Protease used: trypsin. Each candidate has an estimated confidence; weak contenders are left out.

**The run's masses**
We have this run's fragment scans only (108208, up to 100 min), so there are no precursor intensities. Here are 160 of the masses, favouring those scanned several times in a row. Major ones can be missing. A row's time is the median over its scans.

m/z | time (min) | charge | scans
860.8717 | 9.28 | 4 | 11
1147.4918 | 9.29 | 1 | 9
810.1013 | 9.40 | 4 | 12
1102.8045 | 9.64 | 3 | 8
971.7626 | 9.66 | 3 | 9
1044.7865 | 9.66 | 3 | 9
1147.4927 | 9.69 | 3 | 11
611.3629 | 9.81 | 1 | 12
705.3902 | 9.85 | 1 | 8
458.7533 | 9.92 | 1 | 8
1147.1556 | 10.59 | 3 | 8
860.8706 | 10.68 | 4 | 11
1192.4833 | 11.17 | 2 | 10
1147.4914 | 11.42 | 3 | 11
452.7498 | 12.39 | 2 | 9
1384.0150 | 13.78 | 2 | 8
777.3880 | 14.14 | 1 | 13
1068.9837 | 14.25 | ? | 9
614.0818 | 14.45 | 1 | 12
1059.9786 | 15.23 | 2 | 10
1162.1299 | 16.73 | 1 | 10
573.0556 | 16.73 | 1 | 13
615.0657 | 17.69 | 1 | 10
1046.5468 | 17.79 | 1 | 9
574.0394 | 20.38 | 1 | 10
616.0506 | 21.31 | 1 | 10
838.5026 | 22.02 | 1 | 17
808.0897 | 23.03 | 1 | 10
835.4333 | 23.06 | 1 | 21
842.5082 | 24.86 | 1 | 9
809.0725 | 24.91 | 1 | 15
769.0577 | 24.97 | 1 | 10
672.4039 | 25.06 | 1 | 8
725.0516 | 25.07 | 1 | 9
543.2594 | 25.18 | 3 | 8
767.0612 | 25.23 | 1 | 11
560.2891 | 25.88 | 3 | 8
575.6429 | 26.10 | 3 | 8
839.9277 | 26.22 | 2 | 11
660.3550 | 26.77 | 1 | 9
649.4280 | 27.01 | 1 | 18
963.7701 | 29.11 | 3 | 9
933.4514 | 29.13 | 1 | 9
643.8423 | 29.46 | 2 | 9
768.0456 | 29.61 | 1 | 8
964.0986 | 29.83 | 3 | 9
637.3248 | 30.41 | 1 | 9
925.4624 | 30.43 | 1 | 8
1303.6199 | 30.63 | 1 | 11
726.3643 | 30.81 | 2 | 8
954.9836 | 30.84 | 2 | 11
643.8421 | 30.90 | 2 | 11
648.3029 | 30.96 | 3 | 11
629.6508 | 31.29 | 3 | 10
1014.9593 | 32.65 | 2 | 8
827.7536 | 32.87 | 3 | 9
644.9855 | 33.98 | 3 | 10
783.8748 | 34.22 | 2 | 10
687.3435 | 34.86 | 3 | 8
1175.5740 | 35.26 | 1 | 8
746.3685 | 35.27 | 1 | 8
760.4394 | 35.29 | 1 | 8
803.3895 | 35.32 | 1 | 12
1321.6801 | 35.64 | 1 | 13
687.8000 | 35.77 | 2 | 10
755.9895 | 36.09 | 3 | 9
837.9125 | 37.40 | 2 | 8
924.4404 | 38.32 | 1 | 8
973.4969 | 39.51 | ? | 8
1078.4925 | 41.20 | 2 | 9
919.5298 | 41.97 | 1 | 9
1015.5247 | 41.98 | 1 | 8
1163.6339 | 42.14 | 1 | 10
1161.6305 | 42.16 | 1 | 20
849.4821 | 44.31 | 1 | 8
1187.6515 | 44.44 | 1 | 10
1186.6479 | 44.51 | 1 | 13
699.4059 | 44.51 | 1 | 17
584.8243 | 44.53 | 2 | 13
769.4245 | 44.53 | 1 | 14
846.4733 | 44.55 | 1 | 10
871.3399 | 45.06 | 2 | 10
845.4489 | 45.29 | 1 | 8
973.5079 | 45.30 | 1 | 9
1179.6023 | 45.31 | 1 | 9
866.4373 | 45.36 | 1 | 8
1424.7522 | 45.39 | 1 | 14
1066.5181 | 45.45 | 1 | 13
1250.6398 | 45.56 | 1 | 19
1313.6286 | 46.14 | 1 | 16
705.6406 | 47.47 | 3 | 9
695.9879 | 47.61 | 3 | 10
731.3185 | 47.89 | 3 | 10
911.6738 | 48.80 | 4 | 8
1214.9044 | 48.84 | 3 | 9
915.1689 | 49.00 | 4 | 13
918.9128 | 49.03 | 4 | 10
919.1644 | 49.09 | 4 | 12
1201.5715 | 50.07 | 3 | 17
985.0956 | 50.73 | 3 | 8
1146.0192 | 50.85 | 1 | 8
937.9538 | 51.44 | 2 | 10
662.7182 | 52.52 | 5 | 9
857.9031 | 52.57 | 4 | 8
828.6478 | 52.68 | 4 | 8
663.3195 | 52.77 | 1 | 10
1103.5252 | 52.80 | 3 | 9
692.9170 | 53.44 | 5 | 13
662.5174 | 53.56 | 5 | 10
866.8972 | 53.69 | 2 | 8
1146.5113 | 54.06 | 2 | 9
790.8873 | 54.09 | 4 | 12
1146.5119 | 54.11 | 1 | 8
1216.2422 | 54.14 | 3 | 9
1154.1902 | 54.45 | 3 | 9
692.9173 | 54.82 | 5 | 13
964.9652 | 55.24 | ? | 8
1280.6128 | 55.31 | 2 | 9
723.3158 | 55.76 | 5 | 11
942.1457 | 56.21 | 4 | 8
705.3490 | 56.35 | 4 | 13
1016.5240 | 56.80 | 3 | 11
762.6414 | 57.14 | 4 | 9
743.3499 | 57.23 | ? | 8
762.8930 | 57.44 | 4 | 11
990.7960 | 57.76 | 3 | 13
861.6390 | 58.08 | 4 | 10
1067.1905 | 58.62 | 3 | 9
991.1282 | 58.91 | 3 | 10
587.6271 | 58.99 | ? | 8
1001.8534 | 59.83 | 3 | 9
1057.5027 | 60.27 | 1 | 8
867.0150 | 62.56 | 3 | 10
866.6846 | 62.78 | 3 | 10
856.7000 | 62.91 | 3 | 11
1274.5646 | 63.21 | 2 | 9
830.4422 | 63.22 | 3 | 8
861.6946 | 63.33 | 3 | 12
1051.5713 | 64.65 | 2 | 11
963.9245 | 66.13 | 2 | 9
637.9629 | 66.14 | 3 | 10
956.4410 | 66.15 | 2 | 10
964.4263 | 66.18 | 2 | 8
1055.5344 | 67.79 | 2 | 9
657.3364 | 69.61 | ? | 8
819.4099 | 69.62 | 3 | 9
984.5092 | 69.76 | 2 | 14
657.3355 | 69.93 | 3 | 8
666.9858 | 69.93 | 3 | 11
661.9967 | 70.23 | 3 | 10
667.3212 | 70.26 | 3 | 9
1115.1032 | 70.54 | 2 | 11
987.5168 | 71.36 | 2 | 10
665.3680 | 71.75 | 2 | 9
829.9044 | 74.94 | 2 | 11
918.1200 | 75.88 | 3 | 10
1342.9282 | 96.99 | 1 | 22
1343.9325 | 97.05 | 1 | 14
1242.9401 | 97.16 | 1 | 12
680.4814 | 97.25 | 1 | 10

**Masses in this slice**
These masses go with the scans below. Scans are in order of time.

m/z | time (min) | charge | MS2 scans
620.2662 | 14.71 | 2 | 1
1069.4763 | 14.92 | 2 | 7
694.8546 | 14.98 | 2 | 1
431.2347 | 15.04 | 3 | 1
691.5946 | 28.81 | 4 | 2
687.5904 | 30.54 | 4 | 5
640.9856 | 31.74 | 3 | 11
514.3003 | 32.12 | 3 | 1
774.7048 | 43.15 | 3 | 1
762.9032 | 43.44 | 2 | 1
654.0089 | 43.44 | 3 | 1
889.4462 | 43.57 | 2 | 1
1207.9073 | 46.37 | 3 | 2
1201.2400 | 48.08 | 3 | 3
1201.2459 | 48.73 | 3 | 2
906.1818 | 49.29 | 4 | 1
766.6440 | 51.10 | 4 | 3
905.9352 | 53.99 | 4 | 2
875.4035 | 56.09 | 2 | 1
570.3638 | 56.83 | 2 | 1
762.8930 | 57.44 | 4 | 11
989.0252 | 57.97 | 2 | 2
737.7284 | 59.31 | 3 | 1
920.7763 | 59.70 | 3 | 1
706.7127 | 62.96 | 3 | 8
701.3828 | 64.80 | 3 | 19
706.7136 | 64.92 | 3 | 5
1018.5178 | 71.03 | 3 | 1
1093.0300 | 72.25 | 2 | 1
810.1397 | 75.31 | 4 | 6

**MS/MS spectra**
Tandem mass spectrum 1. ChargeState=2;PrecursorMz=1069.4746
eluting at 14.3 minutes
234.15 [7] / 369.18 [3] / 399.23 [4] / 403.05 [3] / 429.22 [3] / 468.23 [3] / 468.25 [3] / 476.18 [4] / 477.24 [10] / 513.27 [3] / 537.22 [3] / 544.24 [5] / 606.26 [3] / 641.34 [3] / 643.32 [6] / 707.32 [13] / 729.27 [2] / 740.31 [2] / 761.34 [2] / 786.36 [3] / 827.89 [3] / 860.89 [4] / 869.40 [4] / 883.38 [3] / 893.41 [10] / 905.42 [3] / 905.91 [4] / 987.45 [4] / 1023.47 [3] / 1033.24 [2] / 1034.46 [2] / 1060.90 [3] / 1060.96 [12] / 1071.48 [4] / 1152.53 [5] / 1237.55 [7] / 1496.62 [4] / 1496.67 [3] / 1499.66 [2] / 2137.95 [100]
Top candidate: VDNALQSGN[Deamidated]SQESVTEQDSK isolated at M+1
Estimated confidence: moderate, 65%
Other possibilities: VDNALQ[Deamidated]SGN[Deamidated]SQESVTEQDSK [very low, 15%]
What each peak is under the best match:
y2 234.15
y4 477.24
y5 606.26
y6 707.32
y8 893.41
y11 1237.55
y14 1496.62
y16(2+) 869.40
b5 513.27
b6 641.34
b10 987.45
y14-17(2+) 740.31
y16-17(2+) 860.89
b9-17 883.38

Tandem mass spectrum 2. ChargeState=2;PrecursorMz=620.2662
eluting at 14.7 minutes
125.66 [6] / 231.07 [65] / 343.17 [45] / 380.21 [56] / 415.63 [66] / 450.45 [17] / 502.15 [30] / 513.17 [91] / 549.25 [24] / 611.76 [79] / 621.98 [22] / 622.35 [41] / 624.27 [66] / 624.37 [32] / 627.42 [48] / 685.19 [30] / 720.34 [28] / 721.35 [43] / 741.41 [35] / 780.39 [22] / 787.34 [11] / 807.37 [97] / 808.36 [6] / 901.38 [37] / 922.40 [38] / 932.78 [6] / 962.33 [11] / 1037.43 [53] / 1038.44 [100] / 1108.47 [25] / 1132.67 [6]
Top candidate: MADDSSNWASR
Estimated confidence: high, 90%
Other possibilities: none close
What each peak is:
y6 720.34
y7 807.37
y8 922.40
y9 1037.43
y10 1108.47
b5-18 502.15

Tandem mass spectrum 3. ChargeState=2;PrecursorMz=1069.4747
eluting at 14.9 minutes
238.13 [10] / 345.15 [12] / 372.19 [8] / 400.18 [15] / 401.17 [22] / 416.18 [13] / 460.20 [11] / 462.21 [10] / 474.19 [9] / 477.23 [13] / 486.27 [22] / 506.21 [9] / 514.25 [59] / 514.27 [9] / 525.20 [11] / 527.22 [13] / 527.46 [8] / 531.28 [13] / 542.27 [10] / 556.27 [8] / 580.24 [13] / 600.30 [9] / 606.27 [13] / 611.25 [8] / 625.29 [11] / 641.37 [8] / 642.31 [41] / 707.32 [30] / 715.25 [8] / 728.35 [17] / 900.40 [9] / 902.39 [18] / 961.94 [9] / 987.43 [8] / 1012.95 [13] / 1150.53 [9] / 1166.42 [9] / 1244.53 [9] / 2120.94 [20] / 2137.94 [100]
Top candidate: VDN[Deamidated]ALQSGNSQ[Deamidated]ESVTEQDSK
Estimated confidence: very low, 35%
Other possibilities: VDNALQ[Deamidated]SGNSQESVTEQDSK isolated at M+1 [very low, 20%]; VDN[Deamidated]ALQSGN[Deamidated]SQESVTEQDSK [very low, 20%]; VDN[Deamidated]ALQ[Deamidated]SGNSQESVTEQDSK [very low, 5%]
What each peak is under the best match:
y4 477.23
y5 606.27
y6 707.32
b4 401.17
b5 514.25
b6 642.31
b9 900.40
b10 987.43
y4-17 460.20
y11-17(2+) 611.25
prec 2137.94

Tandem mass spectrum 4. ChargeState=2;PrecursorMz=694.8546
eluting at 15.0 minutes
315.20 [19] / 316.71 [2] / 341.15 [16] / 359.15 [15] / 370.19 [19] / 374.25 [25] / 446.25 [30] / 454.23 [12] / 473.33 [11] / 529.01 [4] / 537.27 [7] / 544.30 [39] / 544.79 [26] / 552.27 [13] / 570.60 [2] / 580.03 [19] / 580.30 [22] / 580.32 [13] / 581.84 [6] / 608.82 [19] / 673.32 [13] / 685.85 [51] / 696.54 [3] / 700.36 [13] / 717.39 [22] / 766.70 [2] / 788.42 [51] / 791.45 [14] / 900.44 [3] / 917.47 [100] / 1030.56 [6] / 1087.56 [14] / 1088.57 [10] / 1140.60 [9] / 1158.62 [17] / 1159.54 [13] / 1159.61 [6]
Top candidate: ETAGIEAEDVAKR
Estimated confidence: very high, 99%
Other possibilities: none close
What each peak is:
y3 374.25
y4 473.33
y6 717.39
y7 788.42
y8 917.47
y9 1030.56
y10 1087.56
y10(2+) 544.30
y11 1158.62
b4 359.15
y6-17 700.36
y8-17 900.44
y11-18 1140.60
b4-18 341.15
b5-18 454.23
prec-18(2+) 685.85

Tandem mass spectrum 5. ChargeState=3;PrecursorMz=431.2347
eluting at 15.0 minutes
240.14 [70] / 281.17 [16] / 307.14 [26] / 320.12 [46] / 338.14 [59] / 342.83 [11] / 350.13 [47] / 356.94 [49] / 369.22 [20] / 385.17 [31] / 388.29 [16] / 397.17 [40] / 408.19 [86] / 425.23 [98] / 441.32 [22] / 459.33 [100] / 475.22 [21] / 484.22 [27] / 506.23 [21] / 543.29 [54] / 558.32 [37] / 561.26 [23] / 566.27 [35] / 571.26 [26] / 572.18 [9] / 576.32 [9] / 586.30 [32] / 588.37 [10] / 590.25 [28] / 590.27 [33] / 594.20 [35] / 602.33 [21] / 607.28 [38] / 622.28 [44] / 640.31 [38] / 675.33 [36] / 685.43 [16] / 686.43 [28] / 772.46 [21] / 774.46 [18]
Top candidate: EKDFSPEALKK
Estimated confidence: very high, 99%
Other possibilities: none close
What each peak is:
y3 388.29
y4 459.33
y5 588.37
y6 685.43
y7 772.46
b5 607.28
y4-18 441.32
b5-17 590.25
b7-18(2+) 408.19
prec-18(3+) 425.23
int(DFS) 350.13

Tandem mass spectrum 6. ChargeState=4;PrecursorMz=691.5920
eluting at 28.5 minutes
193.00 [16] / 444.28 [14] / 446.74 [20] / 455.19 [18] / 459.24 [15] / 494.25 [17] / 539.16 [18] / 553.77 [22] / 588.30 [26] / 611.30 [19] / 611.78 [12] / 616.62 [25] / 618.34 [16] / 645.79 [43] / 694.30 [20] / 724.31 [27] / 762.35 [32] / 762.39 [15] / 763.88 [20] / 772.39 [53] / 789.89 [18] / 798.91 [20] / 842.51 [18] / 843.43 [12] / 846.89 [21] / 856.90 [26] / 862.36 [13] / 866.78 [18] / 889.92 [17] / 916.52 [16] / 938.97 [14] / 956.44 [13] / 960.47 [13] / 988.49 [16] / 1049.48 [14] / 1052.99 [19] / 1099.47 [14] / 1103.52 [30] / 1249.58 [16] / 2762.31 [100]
Top candidate: ADYEKH[Oxidation]KVYAC[Carbamidomethyl]EVTHQGLSSPVTK
Estimated confidence: very low, 35%
Other possibilities: none close
What each peak is:
y4 444.28
y6 618.34
y9 916.52
y20(3+) 762.39
b8(2+) 494.25
b10(2+) 611.30
b15(3+) 616.62
b14-18(2+) 846.89
b22-18(2+) 1249.58

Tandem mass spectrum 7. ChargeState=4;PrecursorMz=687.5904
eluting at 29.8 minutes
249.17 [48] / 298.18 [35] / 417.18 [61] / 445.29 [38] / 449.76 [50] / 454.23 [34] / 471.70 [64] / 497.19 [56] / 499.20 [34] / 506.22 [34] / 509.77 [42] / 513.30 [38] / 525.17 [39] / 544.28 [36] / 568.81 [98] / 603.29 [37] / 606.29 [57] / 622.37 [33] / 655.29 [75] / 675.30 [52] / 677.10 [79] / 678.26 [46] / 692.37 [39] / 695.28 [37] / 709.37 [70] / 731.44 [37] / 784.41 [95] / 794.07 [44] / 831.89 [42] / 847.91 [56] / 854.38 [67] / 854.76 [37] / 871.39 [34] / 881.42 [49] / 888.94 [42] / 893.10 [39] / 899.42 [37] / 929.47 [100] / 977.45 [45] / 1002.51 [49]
Top candidate: ADYEKHKVYAC[Carbamidomethyl]EVTHQGLSSPVTK
Estimated confidence: low, 60%
Other possibilities: none close
What each peak is:
y7 731.44
y16(2+) 888.94
y18(2+) 1002.51
b10(2+) 603.29
b14(2+) 847.91
y5-18 513.30
y9-18(2+) 449.76
y11-18(2+) 568.81
y17-18(2+) 929.47
int(PVT) 298.18

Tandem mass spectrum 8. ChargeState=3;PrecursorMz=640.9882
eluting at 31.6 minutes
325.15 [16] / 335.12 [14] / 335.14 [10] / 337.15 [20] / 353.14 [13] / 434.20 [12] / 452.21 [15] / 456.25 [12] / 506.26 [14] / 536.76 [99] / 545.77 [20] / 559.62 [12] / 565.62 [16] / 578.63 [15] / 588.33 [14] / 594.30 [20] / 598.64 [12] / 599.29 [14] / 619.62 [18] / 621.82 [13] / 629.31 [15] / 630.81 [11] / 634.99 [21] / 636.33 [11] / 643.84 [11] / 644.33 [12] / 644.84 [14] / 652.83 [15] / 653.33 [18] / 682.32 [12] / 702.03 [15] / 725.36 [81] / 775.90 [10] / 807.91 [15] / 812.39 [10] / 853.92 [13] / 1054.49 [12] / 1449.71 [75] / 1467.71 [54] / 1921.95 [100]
Top candidate: not identified

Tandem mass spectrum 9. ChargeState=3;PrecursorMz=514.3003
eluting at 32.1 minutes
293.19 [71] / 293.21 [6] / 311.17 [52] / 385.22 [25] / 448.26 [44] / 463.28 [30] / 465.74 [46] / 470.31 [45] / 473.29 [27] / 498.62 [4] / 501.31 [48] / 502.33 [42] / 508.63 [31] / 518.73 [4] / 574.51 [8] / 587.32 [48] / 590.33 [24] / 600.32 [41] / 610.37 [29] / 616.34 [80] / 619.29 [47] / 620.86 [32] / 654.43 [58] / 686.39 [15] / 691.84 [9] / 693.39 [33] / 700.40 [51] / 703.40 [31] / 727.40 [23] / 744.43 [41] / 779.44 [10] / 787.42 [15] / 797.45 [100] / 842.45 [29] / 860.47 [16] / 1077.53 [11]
Top candidate: RVELLADKN[Deamidated]GGLVR
Estimated confidence: moderate, 80%
Other possibilities: none close
What each peak is:
y5 501.31
y6 616.34
y7 744.43
y9(2+) 465.74
b3 385.22
b7 797.45
b8(2+) 463.28
y7-17 727.40
y8-17 842.45
b7-18 779.44
prec-17(3+) 508.63

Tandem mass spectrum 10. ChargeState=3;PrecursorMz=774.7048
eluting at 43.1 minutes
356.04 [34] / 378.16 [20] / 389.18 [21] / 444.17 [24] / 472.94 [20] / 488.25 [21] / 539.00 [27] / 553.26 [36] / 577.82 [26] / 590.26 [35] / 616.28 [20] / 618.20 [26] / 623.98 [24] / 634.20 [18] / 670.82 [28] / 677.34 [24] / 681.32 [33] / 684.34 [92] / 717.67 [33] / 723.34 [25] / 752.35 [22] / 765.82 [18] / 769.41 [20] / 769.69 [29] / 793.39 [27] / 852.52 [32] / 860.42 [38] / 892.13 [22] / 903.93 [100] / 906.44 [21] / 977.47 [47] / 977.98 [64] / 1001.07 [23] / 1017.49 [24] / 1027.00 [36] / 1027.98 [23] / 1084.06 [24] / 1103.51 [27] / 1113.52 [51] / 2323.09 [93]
Top candidate: VGDPFSSVEQGPQVDDDQFKK
Estimated confidence: low, 60%
Other possibilities: none close
What each peak is:
y15(2+) 860.42
y16(2+) 903.93
y17(2+) 977.47
b11 1103.51
y9-17(2+) 553.26
y18-17(2+) 1017.49
y17(2+)+i 977.98

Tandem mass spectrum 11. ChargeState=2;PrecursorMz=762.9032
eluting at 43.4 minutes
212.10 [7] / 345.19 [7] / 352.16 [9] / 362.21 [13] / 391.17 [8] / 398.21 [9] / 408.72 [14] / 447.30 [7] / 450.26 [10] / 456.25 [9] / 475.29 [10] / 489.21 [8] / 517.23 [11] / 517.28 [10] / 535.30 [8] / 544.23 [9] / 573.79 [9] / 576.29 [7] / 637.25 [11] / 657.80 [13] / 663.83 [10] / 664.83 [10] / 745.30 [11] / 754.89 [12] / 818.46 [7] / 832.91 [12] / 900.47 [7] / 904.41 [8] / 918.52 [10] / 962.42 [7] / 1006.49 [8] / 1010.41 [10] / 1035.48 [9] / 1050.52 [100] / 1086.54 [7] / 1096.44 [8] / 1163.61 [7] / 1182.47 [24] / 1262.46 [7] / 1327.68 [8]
Top candidate: VVYLPNPTWGNHK
Estimated confidence: high, 90%
Other possibilities: none close
What each peak is:
y3 398.21
y9 1050.52
y10 1163.61
y11(2+) 663.83
b3 362.21
b4 475.29
y10-17(2+) 573.79
a4 447.30

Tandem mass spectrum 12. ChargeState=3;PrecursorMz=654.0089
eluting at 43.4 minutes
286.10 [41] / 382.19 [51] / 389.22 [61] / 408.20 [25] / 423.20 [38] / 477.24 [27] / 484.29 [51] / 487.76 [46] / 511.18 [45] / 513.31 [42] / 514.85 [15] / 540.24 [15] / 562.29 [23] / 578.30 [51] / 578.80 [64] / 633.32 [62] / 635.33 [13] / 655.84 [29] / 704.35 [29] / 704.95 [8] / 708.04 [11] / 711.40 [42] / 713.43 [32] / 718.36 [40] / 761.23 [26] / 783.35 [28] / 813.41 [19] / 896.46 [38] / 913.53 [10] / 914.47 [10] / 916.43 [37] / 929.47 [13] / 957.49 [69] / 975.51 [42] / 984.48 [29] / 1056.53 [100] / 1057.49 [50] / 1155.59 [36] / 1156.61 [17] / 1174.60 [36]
Top candidate: LDRLEADTAAVTAAADAASK
Estimated confidence: high, 90%
Other possibilities: none close
What each peak is:
y6 562.29
y7 633.32
y8 704.35
y11 975.51
b7 813.41
b8 914.47
b10 1056.53
b11 1155.59
b11(2+) 578.30
y11-18 957.49
b8-18 896.46
b13-17(2+) 655.84
b11(2+)+i 578.80

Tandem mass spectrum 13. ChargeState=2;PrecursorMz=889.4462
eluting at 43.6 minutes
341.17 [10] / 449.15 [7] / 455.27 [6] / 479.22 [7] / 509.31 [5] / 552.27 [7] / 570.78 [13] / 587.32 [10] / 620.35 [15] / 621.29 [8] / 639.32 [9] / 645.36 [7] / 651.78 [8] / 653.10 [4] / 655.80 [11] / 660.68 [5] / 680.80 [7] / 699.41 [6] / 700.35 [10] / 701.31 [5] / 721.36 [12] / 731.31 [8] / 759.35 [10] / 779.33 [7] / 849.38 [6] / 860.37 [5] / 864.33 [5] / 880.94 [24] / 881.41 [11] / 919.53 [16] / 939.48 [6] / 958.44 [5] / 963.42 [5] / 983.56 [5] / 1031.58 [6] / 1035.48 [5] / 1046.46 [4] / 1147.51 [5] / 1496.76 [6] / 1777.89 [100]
Top candidate: no confident match

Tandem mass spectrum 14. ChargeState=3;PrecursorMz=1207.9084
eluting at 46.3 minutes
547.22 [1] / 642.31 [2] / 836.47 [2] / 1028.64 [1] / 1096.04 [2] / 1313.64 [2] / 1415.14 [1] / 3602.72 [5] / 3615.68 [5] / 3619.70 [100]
Top candidate: VDN[Deamidated]ALQSGN[Deamidated]SQESVTEQDSKDSTYSLSSTLTLSK
Estimated confidence: very low, 15%
Other possibilities: VDNALQSGN[Deamidated]SQESVTEQDSKDSTYSLSSTLTLSK isolated at M+1 [very low, 15%]; VDNALQ[Deamidated]SGN[Deamidated]SQESVTEQDSKDSTYSLSSTLTLSK [very low, 5%]; VDN[Deamidated]ALQSGNSQ[Deamidated]ESVTEQDSKDSTYSLSSTLTLSK [very low, 5%]
What each peak is under the best match:
y8 836.47
y20(2+) 1096.04
b6 642.31

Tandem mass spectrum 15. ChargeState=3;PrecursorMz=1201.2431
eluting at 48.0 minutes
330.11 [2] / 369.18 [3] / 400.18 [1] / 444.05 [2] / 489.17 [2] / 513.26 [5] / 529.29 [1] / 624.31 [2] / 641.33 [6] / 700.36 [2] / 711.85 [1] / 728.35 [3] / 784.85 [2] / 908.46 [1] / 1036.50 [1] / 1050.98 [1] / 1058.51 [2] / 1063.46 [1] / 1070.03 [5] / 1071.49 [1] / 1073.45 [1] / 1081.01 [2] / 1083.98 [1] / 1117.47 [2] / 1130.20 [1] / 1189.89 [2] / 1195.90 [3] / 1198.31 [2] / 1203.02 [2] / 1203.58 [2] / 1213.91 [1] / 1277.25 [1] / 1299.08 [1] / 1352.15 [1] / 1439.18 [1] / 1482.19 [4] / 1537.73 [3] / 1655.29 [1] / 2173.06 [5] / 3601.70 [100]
Top candidate: unknown

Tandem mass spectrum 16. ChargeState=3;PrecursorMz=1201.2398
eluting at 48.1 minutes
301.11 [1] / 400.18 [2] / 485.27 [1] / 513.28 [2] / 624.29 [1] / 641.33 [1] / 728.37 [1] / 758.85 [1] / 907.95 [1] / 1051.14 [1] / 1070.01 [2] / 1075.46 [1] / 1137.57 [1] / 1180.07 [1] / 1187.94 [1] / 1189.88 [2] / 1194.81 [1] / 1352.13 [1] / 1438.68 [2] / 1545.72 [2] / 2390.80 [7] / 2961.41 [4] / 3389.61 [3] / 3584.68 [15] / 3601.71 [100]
Top candidate: no confident match

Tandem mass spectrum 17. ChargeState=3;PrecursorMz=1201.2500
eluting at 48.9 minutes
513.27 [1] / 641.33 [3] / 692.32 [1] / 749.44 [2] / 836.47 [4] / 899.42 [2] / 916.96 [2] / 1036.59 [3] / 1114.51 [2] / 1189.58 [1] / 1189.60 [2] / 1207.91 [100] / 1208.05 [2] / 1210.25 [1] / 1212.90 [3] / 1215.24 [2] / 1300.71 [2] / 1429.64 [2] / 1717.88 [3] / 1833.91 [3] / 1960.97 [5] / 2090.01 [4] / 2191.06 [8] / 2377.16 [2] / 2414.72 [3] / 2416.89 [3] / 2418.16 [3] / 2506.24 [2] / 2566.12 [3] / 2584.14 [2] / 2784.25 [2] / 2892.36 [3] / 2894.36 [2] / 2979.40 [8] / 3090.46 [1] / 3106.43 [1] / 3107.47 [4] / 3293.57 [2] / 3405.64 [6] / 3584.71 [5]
Top candidate: VDNALQSGNSQE[Dehydrated]SVTEQDSKDSTYSLSSTLTLSK
Estimated confidence: very low, 15%
Other possibilities: VDNALQSGNS[Dehydrated]QESVTEQDSKDSTYSLSSTLTLSK [very low, 10%]; VDNALQSGNSQES[Dehydrated]VTEQDSKDSTYSLSSTLTLSK [very low, 5%]
What each peak is under the best match:
y7 749.44
y8 836.47
y10 1036.59
y12 1300.71
y16 1717.88
y17(2+) 916.96
y18 1960.97
y19 2090.01
y20 2191.06
y22 2377.16
b5 513.27
b6 641.33
b9 899.42
b11 1114.51
b24 2566.12

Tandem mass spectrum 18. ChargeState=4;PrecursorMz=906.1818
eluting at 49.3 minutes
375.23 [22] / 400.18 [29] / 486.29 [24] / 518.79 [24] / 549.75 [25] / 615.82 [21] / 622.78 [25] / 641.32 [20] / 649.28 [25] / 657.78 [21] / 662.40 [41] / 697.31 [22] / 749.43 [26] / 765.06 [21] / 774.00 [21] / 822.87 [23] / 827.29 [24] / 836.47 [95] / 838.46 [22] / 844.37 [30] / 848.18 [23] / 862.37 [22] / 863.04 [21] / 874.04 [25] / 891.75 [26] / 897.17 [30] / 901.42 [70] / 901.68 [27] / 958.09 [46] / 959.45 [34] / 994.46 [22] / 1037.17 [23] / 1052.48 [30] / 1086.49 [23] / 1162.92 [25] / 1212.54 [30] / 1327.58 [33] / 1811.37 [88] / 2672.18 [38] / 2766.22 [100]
Top candidate: VDNALQSGN[Deamidated]SQESVTEQDSKDSTYSLSSTLTLSK isolated at M+1
Estimated confidence: low, 45%
Other possibilities: VDNALQSGNSQESVTEQ[Deamidated]DSKDSTYSLSSTLTLSK isolated at M+1 [very low, 10%]
What each peak is under the best match:
y6 662.40
y7 749.43
y7(2+) 375.23
y8 836.47
y10(2+) 518.79
b4 400.18
b6 641.32
b25 2672.18
b25-18(2+) 1327.58
prec-18(4+) 901.42
prec-17(4+) 901.68

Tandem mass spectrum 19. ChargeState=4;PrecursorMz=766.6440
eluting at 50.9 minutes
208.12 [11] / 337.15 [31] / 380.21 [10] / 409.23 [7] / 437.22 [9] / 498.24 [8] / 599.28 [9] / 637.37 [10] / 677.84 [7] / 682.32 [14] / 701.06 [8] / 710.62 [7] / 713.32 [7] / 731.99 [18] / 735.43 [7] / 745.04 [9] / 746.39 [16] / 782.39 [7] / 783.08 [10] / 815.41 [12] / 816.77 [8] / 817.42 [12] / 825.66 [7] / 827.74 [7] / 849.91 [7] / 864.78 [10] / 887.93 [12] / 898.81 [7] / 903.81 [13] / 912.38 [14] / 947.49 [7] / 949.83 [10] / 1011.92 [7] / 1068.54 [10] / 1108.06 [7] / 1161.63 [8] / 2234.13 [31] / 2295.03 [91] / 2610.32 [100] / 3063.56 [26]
Top candidate: EPQVYTLPPSREEM[Oxidation]TKNQVSLTC[Carbamidomethyl]LVK
Estimated confidence: very low, 30%
Other possibilities: EPQVYTLPP[Oxidation]SREEMTKNQVSLTC[Carbamidomethyl]LVK [very low, 5%]
What each peak is under the best match:
y10 1161.63
y18(2+) 1068.54
y19(3+) 745.04
y22 2610.32
y23(3+) 903.81
b15(2+) 887.93
b21(3+) 815.41
y19-18(2+) 1108.06
b3-18 337.15
b5-18 599.28
prec 3063.56

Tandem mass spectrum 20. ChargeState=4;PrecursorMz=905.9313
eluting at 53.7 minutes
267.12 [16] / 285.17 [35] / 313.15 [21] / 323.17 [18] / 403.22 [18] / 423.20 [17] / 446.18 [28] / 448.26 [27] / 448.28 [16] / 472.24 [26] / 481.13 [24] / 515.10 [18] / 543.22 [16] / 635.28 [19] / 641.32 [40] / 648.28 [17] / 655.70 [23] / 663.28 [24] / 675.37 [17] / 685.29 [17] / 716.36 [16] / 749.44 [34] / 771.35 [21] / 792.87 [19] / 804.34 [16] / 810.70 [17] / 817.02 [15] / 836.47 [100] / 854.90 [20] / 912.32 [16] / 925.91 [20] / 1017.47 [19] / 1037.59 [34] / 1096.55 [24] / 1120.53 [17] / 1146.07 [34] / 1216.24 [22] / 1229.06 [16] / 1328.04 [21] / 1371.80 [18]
Top candidate: VDNALQSGNSQESVTEQ[Deamidated]DSKDSTYSLSSTLTLSK
Estimated confidence: very low, 20%
Other possibilities: VDNALQSGNSQESVTEQDSKDSTYSLSSTLTLSK isolated at M+1 [very low, 10%]; VDNALQSGN[Deamidated]SQESVTEQDSKDSTYSLSSTLTLSK [very low, 5%]
What each peak is under the best match:
y4 448.28
y7 749.44
y8 836.47
y20(2+) 1096.55
y21(2+) 1146.07
b6 641.32
b25-17(2+) 1328.04
int(STLT) 403.22

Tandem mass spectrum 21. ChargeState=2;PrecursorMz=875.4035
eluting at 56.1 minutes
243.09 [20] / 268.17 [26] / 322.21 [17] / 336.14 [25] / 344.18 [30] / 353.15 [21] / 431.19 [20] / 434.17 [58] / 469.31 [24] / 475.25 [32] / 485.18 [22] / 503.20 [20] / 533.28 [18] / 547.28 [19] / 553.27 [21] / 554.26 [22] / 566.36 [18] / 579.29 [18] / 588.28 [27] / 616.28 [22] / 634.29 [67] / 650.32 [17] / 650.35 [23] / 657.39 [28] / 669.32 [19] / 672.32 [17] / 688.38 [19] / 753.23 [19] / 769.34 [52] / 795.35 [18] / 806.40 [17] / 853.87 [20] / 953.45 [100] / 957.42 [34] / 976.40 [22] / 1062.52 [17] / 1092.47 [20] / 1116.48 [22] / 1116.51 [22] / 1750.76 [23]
Top candidate: SAMGSSLYALESGSDFK
Estimated confidence: high, 90%
Other possibilities: none close
What each peak is:
y7 769.34
y9 953.45
y10 1116.51
b5 434.17
b7 634.29
b6-18 503.20
b7-18 616.28

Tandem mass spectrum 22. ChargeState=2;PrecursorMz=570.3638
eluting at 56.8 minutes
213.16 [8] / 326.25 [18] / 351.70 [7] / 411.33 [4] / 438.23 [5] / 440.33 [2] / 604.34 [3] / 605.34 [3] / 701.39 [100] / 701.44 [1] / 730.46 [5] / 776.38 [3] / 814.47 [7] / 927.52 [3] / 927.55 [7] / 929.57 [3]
Top candidate: LVLIPASSLAR
Estimated confidence: high, 90%
Other possibilities: none close
What each peak is:
y6 604.34
y7 701.39
y8 814.47
y9 927.55
b2 213.16
b3 326.25

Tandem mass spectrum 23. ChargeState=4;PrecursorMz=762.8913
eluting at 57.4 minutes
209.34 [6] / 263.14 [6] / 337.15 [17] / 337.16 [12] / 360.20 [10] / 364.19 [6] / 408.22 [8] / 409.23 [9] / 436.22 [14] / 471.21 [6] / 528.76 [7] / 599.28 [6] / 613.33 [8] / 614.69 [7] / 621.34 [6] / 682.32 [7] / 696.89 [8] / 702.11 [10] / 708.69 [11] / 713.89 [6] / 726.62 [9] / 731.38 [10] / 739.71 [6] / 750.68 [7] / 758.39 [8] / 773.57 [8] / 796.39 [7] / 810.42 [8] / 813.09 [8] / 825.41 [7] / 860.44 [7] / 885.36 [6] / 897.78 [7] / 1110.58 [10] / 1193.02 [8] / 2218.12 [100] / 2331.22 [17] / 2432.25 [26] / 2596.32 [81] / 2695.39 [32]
Top candidate: EPQVYTLPPSREEMTKN[Deamidated]QVSLTC[Carbamidomethyl]LVK
Estimated confidence: very low, 35%
Other possibilities: EPQVYTLPPSREEMTKNQ[Deamidated]VSLTC[Carbamidomethyl]LVK [very low, 15%]
What each peak is under the best match:
y19 2218.12
y20 2331.22
y21 2432.25
b21(3+) 810.42
b3-18 337.15
b4-18 436.22
b5-18 599.28
prec-18(4+) 758.39
int(VYT) 364.19

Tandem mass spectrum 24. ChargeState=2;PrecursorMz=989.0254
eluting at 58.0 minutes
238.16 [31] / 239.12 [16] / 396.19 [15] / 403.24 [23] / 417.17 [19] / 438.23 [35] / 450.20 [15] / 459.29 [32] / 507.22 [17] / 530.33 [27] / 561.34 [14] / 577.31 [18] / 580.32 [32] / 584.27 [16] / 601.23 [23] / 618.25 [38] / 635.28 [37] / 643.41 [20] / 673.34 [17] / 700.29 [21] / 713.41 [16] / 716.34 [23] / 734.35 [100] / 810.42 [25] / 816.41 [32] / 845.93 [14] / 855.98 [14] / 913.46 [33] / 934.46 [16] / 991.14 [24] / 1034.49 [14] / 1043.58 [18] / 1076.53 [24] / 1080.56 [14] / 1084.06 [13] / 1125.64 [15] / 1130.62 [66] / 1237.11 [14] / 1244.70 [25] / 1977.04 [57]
Top candidate: SYQQQVLSNSQALAGALAK
Estimated confidence: high, 90%
Other possibilities: none close
What each peak is:
y5 459.29
y6 530.33
y7 643.41
y11 1043.58
y12 1130.62
b4 507.22
b5 635.28
b6 734.35
b8 934.46
b5-17 618.25
b6-18 716.34
prec 1977.04

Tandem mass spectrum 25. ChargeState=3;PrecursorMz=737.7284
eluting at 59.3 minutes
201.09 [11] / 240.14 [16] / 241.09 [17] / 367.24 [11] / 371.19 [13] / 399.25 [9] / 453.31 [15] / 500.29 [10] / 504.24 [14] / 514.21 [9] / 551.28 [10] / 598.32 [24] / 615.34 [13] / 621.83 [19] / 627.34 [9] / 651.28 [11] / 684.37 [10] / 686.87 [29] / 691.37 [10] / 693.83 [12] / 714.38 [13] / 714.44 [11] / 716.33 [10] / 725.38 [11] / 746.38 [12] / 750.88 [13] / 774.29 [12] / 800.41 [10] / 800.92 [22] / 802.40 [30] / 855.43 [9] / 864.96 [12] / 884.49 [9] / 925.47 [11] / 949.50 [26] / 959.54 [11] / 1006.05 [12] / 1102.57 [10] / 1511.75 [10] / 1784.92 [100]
Top candidate: AELLGQVEAAKGELGAGLEEAR
Estimated confidence: high, 90%
Other possibilities: none close
What each peak is:
y4 504.24
y8 802.40
y11(2+) 551.28
y12(2+) 615.34
y15(2+) 750.88
y16(2+) 800.41
y18 1784.92
y19(2+) 949.50
y20(2+) 1006.05
b2 201.09
y17-18(2+) 855.43
b15-17(2+) 725.38

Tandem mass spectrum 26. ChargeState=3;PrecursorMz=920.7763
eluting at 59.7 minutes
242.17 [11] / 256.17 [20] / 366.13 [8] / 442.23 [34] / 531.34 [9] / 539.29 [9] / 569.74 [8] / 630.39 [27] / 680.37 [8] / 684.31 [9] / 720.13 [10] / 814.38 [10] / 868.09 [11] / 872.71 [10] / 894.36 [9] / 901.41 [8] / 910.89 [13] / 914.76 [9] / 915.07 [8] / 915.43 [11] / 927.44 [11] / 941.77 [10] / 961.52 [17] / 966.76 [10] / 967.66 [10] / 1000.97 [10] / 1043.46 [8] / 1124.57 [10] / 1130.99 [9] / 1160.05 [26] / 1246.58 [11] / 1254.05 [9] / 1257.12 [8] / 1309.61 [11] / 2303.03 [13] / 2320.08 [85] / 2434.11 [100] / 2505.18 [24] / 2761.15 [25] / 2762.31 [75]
Top candidate: AALADPSNSVHQMWEYDSQTALVAR
Estimated confidence: high, 90%
Other possibilities: none close
What each peak is:
y6 630.39
y20(2+) 1160.05
y21 2434.11
y22 2505.18
y23(2+) 1309.61
b5 442.23
b21 2303.03
prec-18(3+) 914.76
int(YDS) 366.13

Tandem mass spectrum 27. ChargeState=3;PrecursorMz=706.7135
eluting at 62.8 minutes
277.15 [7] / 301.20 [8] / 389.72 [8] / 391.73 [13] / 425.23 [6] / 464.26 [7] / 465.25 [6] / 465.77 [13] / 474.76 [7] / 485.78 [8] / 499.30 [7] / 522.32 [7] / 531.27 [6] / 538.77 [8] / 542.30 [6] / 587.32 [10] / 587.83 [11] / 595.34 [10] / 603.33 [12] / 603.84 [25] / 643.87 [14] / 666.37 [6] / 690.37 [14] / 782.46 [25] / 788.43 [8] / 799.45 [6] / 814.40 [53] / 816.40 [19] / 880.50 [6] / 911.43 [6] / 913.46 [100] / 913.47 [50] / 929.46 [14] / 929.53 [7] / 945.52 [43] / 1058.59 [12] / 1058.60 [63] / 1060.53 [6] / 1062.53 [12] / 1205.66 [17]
Top candidate: no peptide assigned

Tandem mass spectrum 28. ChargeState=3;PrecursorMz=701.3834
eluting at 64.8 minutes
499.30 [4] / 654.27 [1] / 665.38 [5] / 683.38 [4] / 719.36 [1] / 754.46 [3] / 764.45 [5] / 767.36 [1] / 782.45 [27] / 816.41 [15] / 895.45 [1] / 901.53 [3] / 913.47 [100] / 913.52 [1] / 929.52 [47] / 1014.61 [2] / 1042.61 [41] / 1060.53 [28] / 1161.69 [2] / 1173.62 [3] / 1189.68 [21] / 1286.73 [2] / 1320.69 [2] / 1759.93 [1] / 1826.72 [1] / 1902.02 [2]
Top candidate: RTVAAPSVFIFPPSDEQLK
Estimated confidence: high, 90%
Other possibilities: none close
What each peak is:
y6 719.36
y7 816.41
y8 913.47
y9 1060.53
y10 1173.62
y11 1320.69
b5 499.30
b7 683.38
b8 782.45
b9 929.52
b10 1042.61
b11 1189.68
b12 1286.73
y8-18 895.45
b7-18 665.38
b8-18 764.45
a8 754.46
a9 901.53
a10 1014.61
a11 1161.69
int(PPSDEQ) 654.27

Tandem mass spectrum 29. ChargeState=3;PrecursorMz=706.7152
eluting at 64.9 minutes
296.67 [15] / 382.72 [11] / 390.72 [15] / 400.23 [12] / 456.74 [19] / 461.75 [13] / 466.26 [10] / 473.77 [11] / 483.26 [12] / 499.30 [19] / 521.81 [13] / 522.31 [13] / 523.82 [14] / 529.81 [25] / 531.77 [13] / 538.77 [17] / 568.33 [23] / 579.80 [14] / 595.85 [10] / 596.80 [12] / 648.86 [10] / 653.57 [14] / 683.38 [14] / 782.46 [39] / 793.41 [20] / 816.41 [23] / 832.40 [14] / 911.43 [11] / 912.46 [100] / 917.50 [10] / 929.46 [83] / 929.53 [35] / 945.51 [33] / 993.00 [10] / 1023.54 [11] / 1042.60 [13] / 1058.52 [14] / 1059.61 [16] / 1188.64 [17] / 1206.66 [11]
Top candidate: RTVAAPSVFIFPP[Oxidation]SDEQLK
Estimated confidence: very low, 15%
Other possibilities: RTVAAPSVFIFP[Oxidation]PSDEQLK [very low, 15%]
What each peak is under the best match:
y7 832.40
y8 929.46
y9(2+) 538.77
b5 499.30
b7 683.38
b8 782.46
b9 929.53
b10 1042.60
b10(2+) 521.81
y8-18 911.43
y9-18 1058.52
b8-18(2+) 382.72
b10(2+)+i 522.31

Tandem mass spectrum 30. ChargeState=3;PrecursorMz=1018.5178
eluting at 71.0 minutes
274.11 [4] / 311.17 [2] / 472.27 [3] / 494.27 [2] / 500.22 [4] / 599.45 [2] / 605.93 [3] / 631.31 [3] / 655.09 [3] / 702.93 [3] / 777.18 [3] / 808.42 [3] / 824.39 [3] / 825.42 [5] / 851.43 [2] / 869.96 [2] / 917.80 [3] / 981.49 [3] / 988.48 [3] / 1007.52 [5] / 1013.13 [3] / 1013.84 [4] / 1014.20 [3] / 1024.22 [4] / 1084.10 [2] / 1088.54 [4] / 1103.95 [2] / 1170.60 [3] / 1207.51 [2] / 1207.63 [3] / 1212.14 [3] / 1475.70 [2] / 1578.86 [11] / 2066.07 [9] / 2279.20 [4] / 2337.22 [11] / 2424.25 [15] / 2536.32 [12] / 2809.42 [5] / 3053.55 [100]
Top candidate: LMGSELSGNVVDLC[Carbamidomethyl]PVGALTSKPYAFTAR
Estimated confidence: high, 90%
Other possibilities: none close
What each peak is:
y4 494.27
y7 825.42
y15 1578.86
y16(2+) 869.96
y19 2066.07
y21 2279.20
y23(2+) 1212.14
y24 2536.32
y27 2809.42
b6 631.31
b10 988.48
b14 1475.70
b5-18 500.22
prec 3053.55

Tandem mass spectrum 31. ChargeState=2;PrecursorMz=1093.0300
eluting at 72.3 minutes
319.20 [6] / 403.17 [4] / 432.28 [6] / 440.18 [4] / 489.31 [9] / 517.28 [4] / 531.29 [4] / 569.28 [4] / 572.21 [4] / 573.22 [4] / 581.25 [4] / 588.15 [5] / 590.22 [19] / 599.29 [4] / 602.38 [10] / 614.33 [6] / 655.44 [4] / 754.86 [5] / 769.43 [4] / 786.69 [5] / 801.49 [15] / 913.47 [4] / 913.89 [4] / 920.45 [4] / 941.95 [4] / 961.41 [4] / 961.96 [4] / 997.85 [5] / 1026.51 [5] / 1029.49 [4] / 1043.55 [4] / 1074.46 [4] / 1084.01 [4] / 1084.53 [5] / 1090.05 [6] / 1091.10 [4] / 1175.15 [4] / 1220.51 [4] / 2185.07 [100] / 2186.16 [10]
Top candidate: AGGTGMDPSQTSFFQALGIATK
Estimated confidence: high, 90%
Other possibilities: none close
What each peak is:
y3 319.20
y4 432.28
y5 489.31
y6 602.38
y8 801.49
b7 590.22
b7-18 572.21
b13-17 1220.51
prec-18(2+) 1084.01
prec-17(2+) 1084.53
prec 2185.07

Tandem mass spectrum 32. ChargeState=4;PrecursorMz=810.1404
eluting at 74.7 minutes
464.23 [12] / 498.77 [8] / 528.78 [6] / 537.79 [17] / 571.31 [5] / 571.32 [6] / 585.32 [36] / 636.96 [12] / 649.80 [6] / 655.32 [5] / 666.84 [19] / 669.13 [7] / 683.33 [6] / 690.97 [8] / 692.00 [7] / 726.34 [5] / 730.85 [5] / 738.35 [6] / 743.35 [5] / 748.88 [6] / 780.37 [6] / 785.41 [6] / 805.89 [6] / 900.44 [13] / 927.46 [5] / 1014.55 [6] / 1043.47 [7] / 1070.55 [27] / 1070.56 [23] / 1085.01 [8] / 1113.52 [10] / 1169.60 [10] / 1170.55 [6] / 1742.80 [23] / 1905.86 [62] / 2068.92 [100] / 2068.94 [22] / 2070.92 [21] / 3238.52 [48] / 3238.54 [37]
Top candidate: ISRVEAEDVGVYYC[Carbamidomethyl]AN[Deamidated]LQELPYTFGGGTK
Estimated confidence: very low, 30%
Other possibilities: ISRVEAEDVGVYYC[Carbamidomethyl]ANLQELPYTFGGGTK isolated at M+1 [very low, 15%]; ISRVEAEDVGVYYC[Carbamidomethyl]ANLQ[Deamidated]ELPYTFGGGTK [very low, 10%]
What each peak is under the best match:
y9 927.46
y9(2+) 464.23
y11 1169.60
b7 785.41
b8 900.44
b10(2+) 528.78
b18 2068.94
prec-17(4+) 805.89

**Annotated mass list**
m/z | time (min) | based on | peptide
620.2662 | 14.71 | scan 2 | MADDSSNWASR
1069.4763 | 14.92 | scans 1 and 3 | VDNALQSGN[Deamidated]SQESVTEQDSK isolated at M+1 (uncertain)
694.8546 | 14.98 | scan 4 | ETAGIEAEDVAKR
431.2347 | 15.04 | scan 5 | EKDFSPEALKK
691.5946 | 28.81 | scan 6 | ADYEKH[Oxidation]KVYAC[Carbamidomethyl]EVTHQGLSSPVTK (only a guess)
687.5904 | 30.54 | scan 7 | ADYEKHKVYAC[Carbamidomethyl]EVTHQGLSSPVTK (uncertain)
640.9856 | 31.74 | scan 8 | unassigned
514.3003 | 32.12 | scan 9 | RVELLADKN[Deamidated]GGLVR (uncertain)
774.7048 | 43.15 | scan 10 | VGDPFSSVEQGPQVDDDQFKK (uncertain)
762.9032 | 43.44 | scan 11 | VVYLPNPTWGNHK
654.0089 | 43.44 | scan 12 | LDRLEADTAAVTAAADAASK
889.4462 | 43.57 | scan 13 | unassigned
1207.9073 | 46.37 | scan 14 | VDN[Deamidated]ALQSGN[Deamidated]SQESVTEQDSKDSTYSLSSTLTLSK (only a guess)
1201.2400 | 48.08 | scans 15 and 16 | unassigned
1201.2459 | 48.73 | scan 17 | VDNALQSGNSQE[Dehydrated]SVTEQDSKDSTYSLSSTLTLSK (only a guess)
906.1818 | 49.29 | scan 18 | VDNALQSGN[Deamidated]SQESVTEQDSKDSTYSLSSTLTLSK isolated at M+1 (only a guess)
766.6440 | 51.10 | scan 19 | EPQVYTLPPSREEM[Oxidation]TKNQVSLTC[Carbamidomethyl]LVK (only a guess)
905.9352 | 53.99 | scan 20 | VDNALQSGNSQESVTEQ[Deamidated]DSKDSTYSLSSTLTLSK (only a guess)
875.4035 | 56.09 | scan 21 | SAMGSSLYALESGSDFK
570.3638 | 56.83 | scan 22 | LVLIPASSLAR
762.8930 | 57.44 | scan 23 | EPQVYTLPPSREEMTKN[Deamidated]QVSLTC[Carbamidomethyl]LVK (only a guess)
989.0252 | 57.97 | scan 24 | SYQQQVLSNSQALAGALAK
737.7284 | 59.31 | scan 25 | AELLGQVEAAKGELGAGLEEAR
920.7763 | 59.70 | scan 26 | AALADPSNSVHQMWEYDSQTALVAR
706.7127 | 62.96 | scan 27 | unassigned
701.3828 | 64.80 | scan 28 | RTVAAPSVFIFPPSDEQLK
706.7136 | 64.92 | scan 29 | RTVAAPSVFIFPP[Oxidation]SDEQLK (only a guess)
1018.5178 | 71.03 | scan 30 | LMGSELSGNVVDLC[Carbamidomethyl]PVGALTSKPYAFTAR
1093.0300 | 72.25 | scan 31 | AGGTGMDPSQTSFFQALGIATK
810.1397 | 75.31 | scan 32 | ISRVEAEDVGVYYC[Carbamidomethyl]AN[Deamidated]LQELPYTFGGGTK (only a guess)